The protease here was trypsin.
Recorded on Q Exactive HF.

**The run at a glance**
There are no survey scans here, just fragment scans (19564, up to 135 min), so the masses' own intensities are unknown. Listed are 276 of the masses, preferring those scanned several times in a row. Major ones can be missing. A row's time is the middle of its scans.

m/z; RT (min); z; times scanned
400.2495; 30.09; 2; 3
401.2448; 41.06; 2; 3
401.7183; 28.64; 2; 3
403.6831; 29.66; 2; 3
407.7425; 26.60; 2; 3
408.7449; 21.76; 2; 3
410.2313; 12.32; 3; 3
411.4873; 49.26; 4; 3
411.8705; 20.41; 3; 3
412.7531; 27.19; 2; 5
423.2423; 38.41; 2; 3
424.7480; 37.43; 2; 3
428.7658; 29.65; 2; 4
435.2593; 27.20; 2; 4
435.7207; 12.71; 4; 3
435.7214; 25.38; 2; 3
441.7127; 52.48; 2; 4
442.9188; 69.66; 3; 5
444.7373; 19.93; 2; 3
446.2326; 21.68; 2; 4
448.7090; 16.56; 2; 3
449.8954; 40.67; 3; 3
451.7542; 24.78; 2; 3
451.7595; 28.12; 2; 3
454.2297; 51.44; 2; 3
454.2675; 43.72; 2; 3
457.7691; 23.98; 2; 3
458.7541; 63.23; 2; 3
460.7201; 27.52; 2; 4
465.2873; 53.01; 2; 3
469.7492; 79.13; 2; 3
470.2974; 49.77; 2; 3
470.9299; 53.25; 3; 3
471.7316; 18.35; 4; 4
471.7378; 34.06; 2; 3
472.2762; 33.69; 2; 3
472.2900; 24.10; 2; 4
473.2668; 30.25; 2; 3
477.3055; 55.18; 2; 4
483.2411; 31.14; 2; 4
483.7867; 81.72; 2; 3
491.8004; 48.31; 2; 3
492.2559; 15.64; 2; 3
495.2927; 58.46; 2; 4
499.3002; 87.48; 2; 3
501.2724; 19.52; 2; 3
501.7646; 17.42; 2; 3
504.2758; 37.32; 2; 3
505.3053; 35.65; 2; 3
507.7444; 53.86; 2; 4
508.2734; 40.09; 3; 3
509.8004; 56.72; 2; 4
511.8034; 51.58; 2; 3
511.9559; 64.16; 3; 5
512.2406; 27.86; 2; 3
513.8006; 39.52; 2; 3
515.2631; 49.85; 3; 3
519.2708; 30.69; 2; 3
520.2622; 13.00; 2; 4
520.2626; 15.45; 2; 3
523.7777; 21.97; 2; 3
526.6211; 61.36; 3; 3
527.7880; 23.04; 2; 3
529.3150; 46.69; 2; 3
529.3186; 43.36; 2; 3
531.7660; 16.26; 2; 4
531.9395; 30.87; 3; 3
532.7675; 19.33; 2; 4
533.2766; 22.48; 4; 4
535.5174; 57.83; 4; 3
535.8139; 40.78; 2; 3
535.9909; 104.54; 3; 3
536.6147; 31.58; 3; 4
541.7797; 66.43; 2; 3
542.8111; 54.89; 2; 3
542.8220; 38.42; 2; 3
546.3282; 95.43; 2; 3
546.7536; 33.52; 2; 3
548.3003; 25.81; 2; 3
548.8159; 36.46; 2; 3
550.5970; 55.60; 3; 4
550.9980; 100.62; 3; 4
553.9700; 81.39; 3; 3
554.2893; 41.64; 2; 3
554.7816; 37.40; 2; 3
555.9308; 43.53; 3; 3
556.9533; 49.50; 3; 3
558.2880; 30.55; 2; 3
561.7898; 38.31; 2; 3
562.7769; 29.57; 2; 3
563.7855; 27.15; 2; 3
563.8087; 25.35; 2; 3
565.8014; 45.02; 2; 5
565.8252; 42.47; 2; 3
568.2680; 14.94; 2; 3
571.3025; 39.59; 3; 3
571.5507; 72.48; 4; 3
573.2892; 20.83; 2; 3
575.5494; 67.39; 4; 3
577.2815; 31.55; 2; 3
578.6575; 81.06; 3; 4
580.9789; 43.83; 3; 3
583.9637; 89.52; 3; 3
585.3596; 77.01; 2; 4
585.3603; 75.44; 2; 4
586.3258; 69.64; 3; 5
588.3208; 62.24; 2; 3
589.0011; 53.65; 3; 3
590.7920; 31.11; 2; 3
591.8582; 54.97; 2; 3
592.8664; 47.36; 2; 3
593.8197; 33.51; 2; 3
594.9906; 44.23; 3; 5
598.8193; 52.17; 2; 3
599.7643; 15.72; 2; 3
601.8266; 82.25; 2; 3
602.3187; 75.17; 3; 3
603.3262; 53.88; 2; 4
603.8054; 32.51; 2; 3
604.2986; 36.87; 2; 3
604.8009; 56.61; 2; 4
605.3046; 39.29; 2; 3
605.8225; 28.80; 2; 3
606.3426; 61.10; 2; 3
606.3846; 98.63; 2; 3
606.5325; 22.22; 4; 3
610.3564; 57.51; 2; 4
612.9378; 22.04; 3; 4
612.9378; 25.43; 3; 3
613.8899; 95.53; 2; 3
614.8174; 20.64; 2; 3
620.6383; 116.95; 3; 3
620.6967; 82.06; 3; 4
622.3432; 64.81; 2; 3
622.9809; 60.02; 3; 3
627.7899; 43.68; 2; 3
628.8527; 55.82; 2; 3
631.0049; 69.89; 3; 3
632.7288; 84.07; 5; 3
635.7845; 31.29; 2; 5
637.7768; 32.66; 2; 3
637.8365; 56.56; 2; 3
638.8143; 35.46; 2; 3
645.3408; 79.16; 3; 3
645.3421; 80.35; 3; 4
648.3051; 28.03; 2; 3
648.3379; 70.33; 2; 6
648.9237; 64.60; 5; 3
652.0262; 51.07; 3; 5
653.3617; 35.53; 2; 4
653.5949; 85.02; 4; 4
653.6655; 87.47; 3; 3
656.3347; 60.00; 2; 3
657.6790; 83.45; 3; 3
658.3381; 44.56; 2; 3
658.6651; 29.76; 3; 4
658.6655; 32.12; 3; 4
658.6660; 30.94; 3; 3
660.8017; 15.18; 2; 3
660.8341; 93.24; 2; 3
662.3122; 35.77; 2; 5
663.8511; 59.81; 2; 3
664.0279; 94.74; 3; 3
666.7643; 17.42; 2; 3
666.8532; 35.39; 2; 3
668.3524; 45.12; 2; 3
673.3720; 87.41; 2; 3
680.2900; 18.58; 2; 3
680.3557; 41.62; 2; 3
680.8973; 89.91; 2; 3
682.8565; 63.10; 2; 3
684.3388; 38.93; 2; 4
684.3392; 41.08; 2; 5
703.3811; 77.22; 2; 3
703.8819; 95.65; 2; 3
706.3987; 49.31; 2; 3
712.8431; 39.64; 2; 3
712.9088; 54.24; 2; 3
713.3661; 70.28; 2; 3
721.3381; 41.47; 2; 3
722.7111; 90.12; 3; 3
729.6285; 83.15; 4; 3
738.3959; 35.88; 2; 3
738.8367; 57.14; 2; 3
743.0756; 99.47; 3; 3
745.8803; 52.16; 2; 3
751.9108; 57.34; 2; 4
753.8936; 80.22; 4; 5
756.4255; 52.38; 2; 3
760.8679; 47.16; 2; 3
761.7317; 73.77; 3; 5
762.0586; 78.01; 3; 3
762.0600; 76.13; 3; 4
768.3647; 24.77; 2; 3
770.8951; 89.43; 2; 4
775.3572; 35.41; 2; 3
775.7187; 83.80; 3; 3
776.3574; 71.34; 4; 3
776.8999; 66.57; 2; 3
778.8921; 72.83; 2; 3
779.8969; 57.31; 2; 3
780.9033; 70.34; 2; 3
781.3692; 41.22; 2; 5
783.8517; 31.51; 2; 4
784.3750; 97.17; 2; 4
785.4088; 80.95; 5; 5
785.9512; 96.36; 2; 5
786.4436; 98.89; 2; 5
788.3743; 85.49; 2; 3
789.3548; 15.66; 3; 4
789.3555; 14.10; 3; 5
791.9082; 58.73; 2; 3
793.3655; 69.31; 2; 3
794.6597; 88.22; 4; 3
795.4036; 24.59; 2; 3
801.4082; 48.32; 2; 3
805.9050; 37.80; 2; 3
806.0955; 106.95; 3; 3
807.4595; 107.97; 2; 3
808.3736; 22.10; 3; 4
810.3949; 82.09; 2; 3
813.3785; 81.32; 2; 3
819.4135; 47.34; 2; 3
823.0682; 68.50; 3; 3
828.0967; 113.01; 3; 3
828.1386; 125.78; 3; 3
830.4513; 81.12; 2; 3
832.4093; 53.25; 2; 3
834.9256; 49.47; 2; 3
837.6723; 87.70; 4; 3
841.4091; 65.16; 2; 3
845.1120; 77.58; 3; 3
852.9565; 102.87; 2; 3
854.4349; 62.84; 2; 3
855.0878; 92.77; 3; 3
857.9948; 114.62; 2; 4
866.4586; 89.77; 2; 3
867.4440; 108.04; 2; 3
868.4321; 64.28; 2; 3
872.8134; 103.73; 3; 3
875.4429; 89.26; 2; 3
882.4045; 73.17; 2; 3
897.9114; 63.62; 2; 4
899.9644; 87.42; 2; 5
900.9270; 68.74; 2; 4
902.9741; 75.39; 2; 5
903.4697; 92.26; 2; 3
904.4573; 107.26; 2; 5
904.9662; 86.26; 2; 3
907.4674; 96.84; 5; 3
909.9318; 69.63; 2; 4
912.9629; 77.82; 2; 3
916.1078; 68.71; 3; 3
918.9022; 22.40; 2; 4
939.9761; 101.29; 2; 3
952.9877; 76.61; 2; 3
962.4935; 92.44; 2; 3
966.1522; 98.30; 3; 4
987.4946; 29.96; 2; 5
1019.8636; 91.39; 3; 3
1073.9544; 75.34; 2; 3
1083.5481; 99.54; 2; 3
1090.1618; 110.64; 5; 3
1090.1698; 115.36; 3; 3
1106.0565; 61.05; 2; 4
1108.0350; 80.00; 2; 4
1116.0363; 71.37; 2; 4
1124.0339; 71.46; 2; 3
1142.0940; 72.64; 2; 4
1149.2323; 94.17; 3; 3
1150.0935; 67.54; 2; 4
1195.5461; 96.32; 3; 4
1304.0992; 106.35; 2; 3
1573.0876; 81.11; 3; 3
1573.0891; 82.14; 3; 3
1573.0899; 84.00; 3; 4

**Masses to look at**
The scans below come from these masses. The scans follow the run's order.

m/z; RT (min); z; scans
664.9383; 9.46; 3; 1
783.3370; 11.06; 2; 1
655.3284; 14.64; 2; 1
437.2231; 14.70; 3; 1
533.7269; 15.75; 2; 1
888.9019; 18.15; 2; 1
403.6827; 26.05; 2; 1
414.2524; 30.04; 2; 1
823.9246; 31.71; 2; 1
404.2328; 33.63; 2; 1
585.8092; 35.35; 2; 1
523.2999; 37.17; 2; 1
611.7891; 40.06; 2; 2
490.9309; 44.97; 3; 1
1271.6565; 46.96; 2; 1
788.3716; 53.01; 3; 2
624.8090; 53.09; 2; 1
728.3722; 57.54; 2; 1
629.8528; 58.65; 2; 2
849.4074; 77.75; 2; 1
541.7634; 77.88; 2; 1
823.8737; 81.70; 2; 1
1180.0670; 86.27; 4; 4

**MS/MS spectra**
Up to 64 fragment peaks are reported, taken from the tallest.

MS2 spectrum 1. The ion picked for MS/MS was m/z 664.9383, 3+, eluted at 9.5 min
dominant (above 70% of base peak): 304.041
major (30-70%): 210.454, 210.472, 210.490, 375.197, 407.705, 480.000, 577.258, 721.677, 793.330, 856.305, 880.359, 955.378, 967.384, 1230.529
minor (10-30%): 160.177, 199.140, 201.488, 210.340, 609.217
Ranking:
1. NDSEAHDSVASSESSDAER - fairly high, 90%
Annotation:
ion	m/z
b8	856.305
y9	967.384
y8	880.359
y5	577.258
y7	793.330
b9	955.378
y3	375.197

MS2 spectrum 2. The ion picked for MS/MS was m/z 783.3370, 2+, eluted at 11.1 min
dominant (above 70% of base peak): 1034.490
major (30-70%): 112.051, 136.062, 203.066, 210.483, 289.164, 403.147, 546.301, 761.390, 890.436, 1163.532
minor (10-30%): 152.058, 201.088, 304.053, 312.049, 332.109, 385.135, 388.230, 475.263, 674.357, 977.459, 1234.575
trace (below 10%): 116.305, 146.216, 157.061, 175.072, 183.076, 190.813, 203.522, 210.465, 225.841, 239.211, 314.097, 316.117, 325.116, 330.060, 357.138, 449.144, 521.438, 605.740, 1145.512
Ranking:
1. SDEAEGSESQASVGGR - high, 99%
Annotation:
ion	m/z
y11	1034.490
y12	1163.532
y8	761.390
y9	890.436
y3	289.164
b2	203.066
y6	546.301
b4	403.147
b3	332.109
y10	977.459
y5	475.263
y13	1234.575
internal EA	201.088
y7	674.357
y4	388.230
b4-H2O	385.135
internal DEA	316.117
y12-H2O	1145.512
internal EA-H2O	183.076
a2	175.072
b3-H2O	314.097

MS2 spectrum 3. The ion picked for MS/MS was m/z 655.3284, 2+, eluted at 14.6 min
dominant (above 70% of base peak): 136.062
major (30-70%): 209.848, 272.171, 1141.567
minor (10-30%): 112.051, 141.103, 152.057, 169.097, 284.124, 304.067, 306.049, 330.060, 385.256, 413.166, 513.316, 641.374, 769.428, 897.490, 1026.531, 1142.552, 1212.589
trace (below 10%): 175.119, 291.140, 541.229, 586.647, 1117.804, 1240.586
Ranking:
1. PADEQQQQLPR - high, 99%
Annotation:
ion	m/z
y2	272.171
y9	1141.567
a2	141.103
y10	1212.589
b3	284.124
y6	769.428
b2	169.097
y3	385.256
y7	897.490
y8	1026.531
y5	641.374
y4	513.316
b4	413.166
b5	541.229
y1	175.119

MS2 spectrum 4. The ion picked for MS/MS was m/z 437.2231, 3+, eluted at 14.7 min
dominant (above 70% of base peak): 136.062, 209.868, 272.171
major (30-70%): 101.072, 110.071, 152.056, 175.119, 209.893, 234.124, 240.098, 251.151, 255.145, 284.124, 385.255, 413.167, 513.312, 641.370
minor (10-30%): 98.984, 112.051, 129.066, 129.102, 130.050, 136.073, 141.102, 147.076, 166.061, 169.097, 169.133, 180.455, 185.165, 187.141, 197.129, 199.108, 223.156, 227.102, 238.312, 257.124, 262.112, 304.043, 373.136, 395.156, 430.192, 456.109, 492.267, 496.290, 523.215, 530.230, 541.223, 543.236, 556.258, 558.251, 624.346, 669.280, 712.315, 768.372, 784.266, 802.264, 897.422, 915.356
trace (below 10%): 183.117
Same neutral mass as scan 3, in a different charge state and at about the same time. Shared peaks include scan 3's b3, b4, b5, y1, y2, y3, y4 and y5.
Ranking:
1. PADEQQQQLPR - high, 99%
Annotation:
ion	m/z
y2	272.171
y4	513.312
imm Q	101.072
b3	284.124
y1	175.119
y5	641.370
y3	385.255
b4	413.167
y2-NH3	255.145
y4-NH3	496.290
b5	541.223
a2	141.102
y5-NH3	624.346
b2	169.097
b4-H2O	395.156
internal DEQ	373.136
b5-H2O	523.215
b6	669.280

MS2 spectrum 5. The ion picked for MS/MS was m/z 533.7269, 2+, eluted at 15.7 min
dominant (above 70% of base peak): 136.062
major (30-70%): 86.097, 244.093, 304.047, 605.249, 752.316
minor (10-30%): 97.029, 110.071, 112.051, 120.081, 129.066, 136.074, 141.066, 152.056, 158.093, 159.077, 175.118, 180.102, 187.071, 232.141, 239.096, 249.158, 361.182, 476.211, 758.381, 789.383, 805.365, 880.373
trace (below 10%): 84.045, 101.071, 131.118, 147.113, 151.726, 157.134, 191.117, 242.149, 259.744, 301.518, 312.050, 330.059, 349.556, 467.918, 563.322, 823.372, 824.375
Ranking:
1. GEGAFEDEGR - high, 99%
Annotation:
ion	m/z
y6	752.316
y5	605.249
b3	244.093
a2	159.077
y4	476.211
imm F	120.081
y8	880.373
b2	187.071
y3	361.182
y1	175.118
y2	232.141
y1-NH3	158.093
y7	823.372
imm E-H2O	84.045

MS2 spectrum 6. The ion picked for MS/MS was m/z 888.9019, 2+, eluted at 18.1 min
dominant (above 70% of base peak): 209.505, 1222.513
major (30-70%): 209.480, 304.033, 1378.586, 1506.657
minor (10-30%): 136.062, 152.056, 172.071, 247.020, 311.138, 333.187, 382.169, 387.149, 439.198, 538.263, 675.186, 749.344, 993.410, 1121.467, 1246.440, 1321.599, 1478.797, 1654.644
Ranking:
1. GNVGAGVTQDEEEGTASR - high, 99%
Annotation:
ion	m/z
y11	1222.513
y15	1506.657
y10	1121.467
b2	172.071
y9	993.410
b4-NH3	311.138
b5-NH3	382.169
y7	749.344
b6-NH3	439.198
b7-NH3	538.263
y3	333.187

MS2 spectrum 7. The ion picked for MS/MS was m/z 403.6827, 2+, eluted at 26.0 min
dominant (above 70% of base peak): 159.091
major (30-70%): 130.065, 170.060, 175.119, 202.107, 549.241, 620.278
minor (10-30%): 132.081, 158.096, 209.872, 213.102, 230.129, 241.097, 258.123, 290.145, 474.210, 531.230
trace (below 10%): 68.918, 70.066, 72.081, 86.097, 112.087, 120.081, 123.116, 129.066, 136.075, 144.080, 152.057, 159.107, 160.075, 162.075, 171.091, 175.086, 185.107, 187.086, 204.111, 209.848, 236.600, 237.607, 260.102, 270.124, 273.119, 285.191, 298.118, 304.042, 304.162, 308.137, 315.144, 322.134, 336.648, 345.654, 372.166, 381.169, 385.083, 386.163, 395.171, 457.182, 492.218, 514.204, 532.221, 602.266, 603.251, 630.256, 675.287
Ranking: no reliable match

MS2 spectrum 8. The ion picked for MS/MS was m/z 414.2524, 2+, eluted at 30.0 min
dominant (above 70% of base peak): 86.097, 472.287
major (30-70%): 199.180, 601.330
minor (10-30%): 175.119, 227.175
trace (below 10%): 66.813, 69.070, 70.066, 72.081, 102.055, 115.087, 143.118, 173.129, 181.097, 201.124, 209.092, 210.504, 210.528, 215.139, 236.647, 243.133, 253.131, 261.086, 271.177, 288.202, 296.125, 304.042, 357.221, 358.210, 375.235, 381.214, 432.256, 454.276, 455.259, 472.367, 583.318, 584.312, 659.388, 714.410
Ranking:
1. LLEPSIR - low, 50%
2. IIEPSLR - low, 50%
Annotation, taking the likeliest candidate:
ion	m/z
imm L/I	86.097
y4	472.287
a2	199.180
y5	601.330
b2	227.175
y1	175.119
y5-H2O	583.318
y6	714.410
internal LE	243.133
internal LE-CO	215.139
y4^2+	236.647
y4-NH3	455.259
imm P	70.066
y3	375.235
y2	288.202
internal SI-CO	173.129
y4-H2O	454.276
y2-NH3	271.177
internal SI	201.124
imm E	102.055
y3-H2O	357.221
y3-NH3	358.210

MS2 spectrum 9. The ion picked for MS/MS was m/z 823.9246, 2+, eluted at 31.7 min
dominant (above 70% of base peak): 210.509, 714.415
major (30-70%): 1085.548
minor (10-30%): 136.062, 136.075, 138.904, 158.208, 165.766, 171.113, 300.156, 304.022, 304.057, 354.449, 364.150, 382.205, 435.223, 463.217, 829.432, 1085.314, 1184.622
Ranking:
1. VAEYVGAQDPGVQSVK - fairly high, 90%
Annotation:
ion	m/z
y7	714.415
y11	1085.548
b4	463.217
internal AEY	364.150
b2	171.113
imm Y	136.075
b3	300.156
a4	435.223
y8	829.432
y12	1184.622
internal PGVQ	382.205

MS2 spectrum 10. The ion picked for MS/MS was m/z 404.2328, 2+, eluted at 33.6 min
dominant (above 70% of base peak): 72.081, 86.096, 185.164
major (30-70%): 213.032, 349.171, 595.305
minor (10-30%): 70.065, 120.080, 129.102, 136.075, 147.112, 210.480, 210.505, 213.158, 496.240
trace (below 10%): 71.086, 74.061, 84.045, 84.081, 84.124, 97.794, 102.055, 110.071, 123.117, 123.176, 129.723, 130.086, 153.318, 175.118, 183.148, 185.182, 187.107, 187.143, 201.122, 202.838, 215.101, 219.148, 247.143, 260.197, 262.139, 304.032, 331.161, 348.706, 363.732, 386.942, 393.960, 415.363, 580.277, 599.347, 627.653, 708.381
Ranking:
1. VLVFSDK - high, 99%
Annotation:
ion	m/z
imm V	72.081
a2	185.164
imm L/I	86.096
y5	595.305
y3	349.171
b2	213.158
y4	496.240
imm F	120.080
y1	147.112
y1-H2O	129.102
internal VF-CO	219.148
y2	262.139
y3-H2O	331.161
imm K-NH3	84.081
y6	708.381
y1-NH3	130.086
internal VF	247.143

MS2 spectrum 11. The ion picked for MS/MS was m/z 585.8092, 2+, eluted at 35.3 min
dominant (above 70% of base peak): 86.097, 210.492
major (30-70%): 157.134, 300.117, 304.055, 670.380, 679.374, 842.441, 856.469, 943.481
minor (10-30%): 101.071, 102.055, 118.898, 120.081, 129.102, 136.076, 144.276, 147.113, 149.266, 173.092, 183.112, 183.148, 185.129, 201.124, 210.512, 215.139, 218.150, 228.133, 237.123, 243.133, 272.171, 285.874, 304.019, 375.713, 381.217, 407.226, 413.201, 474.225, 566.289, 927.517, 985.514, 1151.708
Ranking:
1. AGVTYINAYAK - high, 99%
Annotation:
ion	m/z
imm L/I	86.097
y8	943.481
y6	679.374
y7	842.441
imm Y	136.076
y2-NH3	201.124
y5	566.289
y1-H2O	129.102
b3	228.133
a2	101.071
y2	218.150
b5-H2O	474.225
y3	381.217
y1	147.113

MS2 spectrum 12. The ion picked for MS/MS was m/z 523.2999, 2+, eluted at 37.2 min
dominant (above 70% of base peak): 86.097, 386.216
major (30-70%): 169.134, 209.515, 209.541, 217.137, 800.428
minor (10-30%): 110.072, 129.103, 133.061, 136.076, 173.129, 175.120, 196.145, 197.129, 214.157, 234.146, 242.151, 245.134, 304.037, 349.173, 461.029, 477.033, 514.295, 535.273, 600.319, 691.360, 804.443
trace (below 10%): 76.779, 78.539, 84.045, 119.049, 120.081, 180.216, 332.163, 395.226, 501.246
Ranking:
1. QLLGVSVDSK - high, 99%
Annotation:
ion	m/z
imm L/I	86.097
a2	214.157
y7	691.360
y2	234.146
y5	535.273
prec-H2O^2+	514.295
y1-H2O	129.103
y8	804.443
b2	242.151
y3	349.173
b4-NH3	395.226
imm Q-NH3	84.045

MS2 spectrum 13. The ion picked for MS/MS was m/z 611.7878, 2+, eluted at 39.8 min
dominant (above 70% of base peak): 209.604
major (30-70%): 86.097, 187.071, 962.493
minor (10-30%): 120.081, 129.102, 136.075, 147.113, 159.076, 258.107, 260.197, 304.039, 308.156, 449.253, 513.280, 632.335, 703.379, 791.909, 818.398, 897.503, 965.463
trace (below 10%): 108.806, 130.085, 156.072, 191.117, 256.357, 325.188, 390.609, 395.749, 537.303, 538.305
Ranking:
1. DAAFDAGLEASR - fairly high, 90%
Annotation:
ion	m/z
imm L/I	86.097
b2	187.071
y7	703.379
y8	818.398
imm F	120.081
y9	965.463
b3	258.107
a2	159.076
y6	632.335
y6-NH3^2+	308.156

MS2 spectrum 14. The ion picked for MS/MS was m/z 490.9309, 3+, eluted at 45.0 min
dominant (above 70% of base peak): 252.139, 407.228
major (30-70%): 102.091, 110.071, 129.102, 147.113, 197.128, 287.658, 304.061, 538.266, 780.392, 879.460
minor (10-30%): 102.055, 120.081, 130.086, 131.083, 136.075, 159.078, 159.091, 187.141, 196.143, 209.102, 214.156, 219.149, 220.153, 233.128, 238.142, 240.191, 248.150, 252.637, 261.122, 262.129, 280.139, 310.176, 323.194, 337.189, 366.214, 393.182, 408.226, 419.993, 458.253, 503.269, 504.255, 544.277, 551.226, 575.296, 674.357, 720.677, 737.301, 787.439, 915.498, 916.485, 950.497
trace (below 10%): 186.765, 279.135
Ranking:
1. QLAAHAVLEMPYK - high, 99%
Annotation:
ion	m/z
y3	407.228
b5-H2O^2+	252.139
y4	538.266
imm H	110.071
y1-H2O	129.102
y1	147.113
b6-H2O^2+	287.658
y7	879.460
y6	780.392
y2	310.176
b6-NH3	575.296
b7-NH3	674.357
b5-NH3	504.255
b9-H2O^2+	458.253
y8	950.497
y9^2+	544.277
imm E	102.055
internal AAH	280.139
b7-H2O^2+	337.189
b5-H2O	503.269
y1-NH3	130.086
b9-NH3	916.485
internal AH	209.102
b8-NH3	787.439
b4-H2O	366.214
y4-NH3^2+	261.122
b9-H2O	915.498
imm Y	136.075
a2	214.156

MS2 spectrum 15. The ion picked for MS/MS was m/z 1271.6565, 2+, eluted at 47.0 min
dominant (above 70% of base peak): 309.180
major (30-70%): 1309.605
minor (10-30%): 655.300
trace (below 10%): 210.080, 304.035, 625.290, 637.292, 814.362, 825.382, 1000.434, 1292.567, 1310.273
Ranking: none found

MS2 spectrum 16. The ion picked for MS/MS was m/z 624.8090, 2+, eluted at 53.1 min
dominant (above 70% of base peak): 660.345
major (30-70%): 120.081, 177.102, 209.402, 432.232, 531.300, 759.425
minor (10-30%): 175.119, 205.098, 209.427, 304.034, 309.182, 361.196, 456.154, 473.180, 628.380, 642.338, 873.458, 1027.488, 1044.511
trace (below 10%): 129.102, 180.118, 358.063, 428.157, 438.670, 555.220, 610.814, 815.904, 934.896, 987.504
Ranking:
1. GFGNNVEVAWR - high, 99%
Annotation:
ion	m/z
y5	660.345
imm F	120.081
a2	177.102
y3	432.232
y4	531.300
y6	759.425
y7	873.458
y1	175.119
y9	1044.511
y9-NH3	1027.488
y5-H2O	642.338
b2	205.098
y2	361.196
b5-NH3	473.180
y8	987.504

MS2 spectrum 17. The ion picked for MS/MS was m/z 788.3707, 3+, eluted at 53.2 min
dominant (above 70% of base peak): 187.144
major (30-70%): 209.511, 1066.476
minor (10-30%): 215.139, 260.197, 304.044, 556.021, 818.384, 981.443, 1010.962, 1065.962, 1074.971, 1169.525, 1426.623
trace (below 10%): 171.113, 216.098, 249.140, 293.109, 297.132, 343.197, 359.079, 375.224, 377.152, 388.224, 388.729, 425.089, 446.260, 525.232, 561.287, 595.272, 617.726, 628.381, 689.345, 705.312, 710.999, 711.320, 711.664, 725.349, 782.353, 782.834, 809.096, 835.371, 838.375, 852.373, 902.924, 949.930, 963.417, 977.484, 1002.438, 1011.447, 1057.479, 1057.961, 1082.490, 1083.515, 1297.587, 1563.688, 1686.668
Ranking:
1. TIQSEIQHEQSTYEQDADLK - high, 99%
Annotation:
ion	m/z
a2	187.144
y18-NH3^2+	1066.476
y2	260.197
y17^2+	1010.962
b2	215.139
y10	1169.525
y18-H2O^2+	1065.962
y18^2+	1074.971
y8	981.443
y7	818.384
y12	1426.623
y13^2+	782.353
y13	1563.688
y15^2+	902.924
y4	446.260
y6	689.345
y17-NH3^2+	1002.438
b3	343.197
y9	1082.490
y5	561.287
y11	1297.587
internal QS	216.098
y3	375.224
y12-NH3^2+	705.312

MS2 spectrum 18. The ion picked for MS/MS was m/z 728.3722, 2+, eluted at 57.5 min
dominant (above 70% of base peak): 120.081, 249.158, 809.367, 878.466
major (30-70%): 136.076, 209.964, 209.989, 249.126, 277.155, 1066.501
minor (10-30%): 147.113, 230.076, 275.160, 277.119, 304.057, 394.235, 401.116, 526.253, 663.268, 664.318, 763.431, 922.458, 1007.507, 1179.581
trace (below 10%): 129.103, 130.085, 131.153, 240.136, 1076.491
Ranking:
1. IYIGSLPGEYTDK - high, 99%
Annotation:
ion	m/z
y7	809.367
a2	249.158
imm Y	136.076
b2	277.155
y10	1066.501
y11	1179.581
y1	147.113
y8	922.458
y4	526.253
y1-H2O	129.103
y1-NH3	130.085

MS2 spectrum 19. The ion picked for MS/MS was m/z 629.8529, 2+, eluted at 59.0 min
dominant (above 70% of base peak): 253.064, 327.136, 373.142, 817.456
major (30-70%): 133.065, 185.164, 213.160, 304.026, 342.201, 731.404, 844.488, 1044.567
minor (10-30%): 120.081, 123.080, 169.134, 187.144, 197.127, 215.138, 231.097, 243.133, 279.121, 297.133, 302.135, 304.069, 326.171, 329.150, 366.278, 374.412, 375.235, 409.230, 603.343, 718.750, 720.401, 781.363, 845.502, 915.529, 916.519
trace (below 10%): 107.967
Ranking:
1. ITEALQEVLSR - high, 99%
Annotation:
ion	m/z
y9	1044.567
y6	731.404
internal EVL	342.201
y7	844.488
y8	915.529
a2	187.144
b2	215.138
y5	603.343
b3-H2O	326.171
internal TEA	302.135
b2-H2O	197.127
y3	375.235

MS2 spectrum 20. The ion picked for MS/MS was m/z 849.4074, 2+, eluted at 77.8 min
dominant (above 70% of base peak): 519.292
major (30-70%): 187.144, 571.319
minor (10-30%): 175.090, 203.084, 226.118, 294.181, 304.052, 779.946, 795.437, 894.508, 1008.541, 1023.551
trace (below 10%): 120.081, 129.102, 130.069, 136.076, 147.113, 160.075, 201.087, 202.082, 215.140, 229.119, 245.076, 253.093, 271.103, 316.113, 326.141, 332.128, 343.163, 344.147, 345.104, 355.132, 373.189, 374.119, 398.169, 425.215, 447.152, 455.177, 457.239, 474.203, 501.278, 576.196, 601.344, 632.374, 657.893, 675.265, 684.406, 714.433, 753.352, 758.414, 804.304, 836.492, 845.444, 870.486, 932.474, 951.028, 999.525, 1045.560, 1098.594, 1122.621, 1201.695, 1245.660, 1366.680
Ranking:
1. MAEDEVEVYIPQFK - high, 99%
Annotation:
ion	m/z
y4	519.292
y8	1023.551
y6	795.437
y7	894.508
y2	294.181
b2	203.084
a2	175.090
internal PQ	226.118
y5	632.374
internal PQF	373.189
imm F	120.081
y9	1122.621
internal ED	245.076
b4	447.152
b3	332.128
imm Y	136.076
internal EDE	374.119
internal EV	229.119
y11	1366.680
internal DEV	344.147
internal AED	316.113
y4-H2O	501.278
y1	147.113
y1-H2O	129.102
b6	675.265
internal AE	201.087
b7	804.304
b5	576.196
Probably mixed in: NSSYFVEWIPNNVK [z=2] - b2 202.082, y5 571.319, y6 684.406, y7 870.486, y8 999.525, y9 1098.594, y10 1245.660

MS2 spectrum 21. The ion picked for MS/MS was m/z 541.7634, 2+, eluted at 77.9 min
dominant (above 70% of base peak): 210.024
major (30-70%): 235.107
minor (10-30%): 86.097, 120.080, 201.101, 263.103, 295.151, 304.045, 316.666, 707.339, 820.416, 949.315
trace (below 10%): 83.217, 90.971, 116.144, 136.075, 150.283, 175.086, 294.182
Ranking:
1. DFLYSYFK - fairly high, 90%
Annotation:
ion	m/z
a2	235.107
imm L/I	86.097
y5	707.339
b2	263.103
y6	820.416
imm F	120.080
y2	294.182
imm Y	136.075

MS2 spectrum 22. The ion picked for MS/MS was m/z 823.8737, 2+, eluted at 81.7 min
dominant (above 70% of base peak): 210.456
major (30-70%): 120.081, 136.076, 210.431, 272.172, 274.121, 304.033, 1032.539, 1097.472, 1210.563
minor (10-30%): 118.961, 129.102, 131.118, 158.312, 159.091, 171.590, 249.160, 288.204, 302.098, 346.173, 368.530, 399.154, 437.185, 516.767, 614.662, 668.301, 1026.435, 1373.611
Ranking:
1. LC[Carbamidomethyl]YIALDFDEEMK - fairly high, 90%
Annotation:
ion	m/z
b2	274.121
y9	1097.472
imm Y	136.076
y10	1210.563
imm F	120.081
b3	437.185
y1-H2O	129.102
y11	1373.611
y8	1026.435

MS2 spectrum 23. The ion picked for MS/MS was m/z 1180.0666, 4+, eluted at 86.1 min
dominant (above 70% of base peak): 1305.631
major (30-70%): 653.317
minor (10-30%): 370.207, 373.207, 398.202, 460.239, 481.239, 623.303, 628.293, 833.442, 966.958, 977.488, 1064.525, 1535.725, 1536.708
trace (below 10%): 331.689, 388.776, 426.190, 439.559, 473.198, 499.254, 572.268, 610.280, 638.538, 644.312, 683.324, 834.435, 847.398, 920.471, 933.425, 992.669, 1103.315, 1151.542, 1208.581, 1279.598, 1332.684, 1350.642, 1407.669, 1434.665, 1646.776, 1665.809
Ranking: unidentified

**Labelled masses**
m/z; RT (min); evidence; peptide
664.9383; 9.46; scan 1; NDSEAHDSVASSESSDAER
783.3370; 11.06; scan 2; SDEAEGSESQASVGGR
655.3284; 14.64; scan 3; PADEQQQQLPR
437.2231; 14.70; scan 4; PADEQQQQLPR
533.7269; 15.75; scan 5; GEGAFEDEGR
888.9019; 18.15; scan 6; GNVGAGVTQDEEEGTASR
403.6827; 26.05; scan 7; unknown
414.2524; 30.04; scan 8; LLEPSIR (I or L uncertain)
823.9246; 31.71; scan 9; VAEYVGAQDPGVQSVK
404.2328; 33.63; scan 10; VLVFSDK
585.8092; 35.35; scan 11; AGVTYINAYAK
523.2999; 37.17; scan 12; QLLGVSVDSK
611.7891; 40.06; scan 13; DAAFDAGLEASR
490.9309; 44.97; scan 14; QLAAHAVLEMPYK
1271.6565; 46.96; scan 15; unknown
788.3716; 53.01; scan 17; TIQSEIQHEQSTYEQDADLK
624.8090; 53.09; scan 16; GFGNNVEVAWR
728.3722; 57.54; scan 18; IYIGSLPGEYTDK
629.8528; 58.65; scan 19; ITEALQEVLSR
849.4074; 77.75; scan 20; MAEDEVEVYIPQFK
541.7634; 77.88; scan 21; DFLYSYFK
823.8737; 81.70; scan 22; LC[Carbamidomethyl]YIALDFDEEMK
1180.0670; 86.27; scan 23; unknown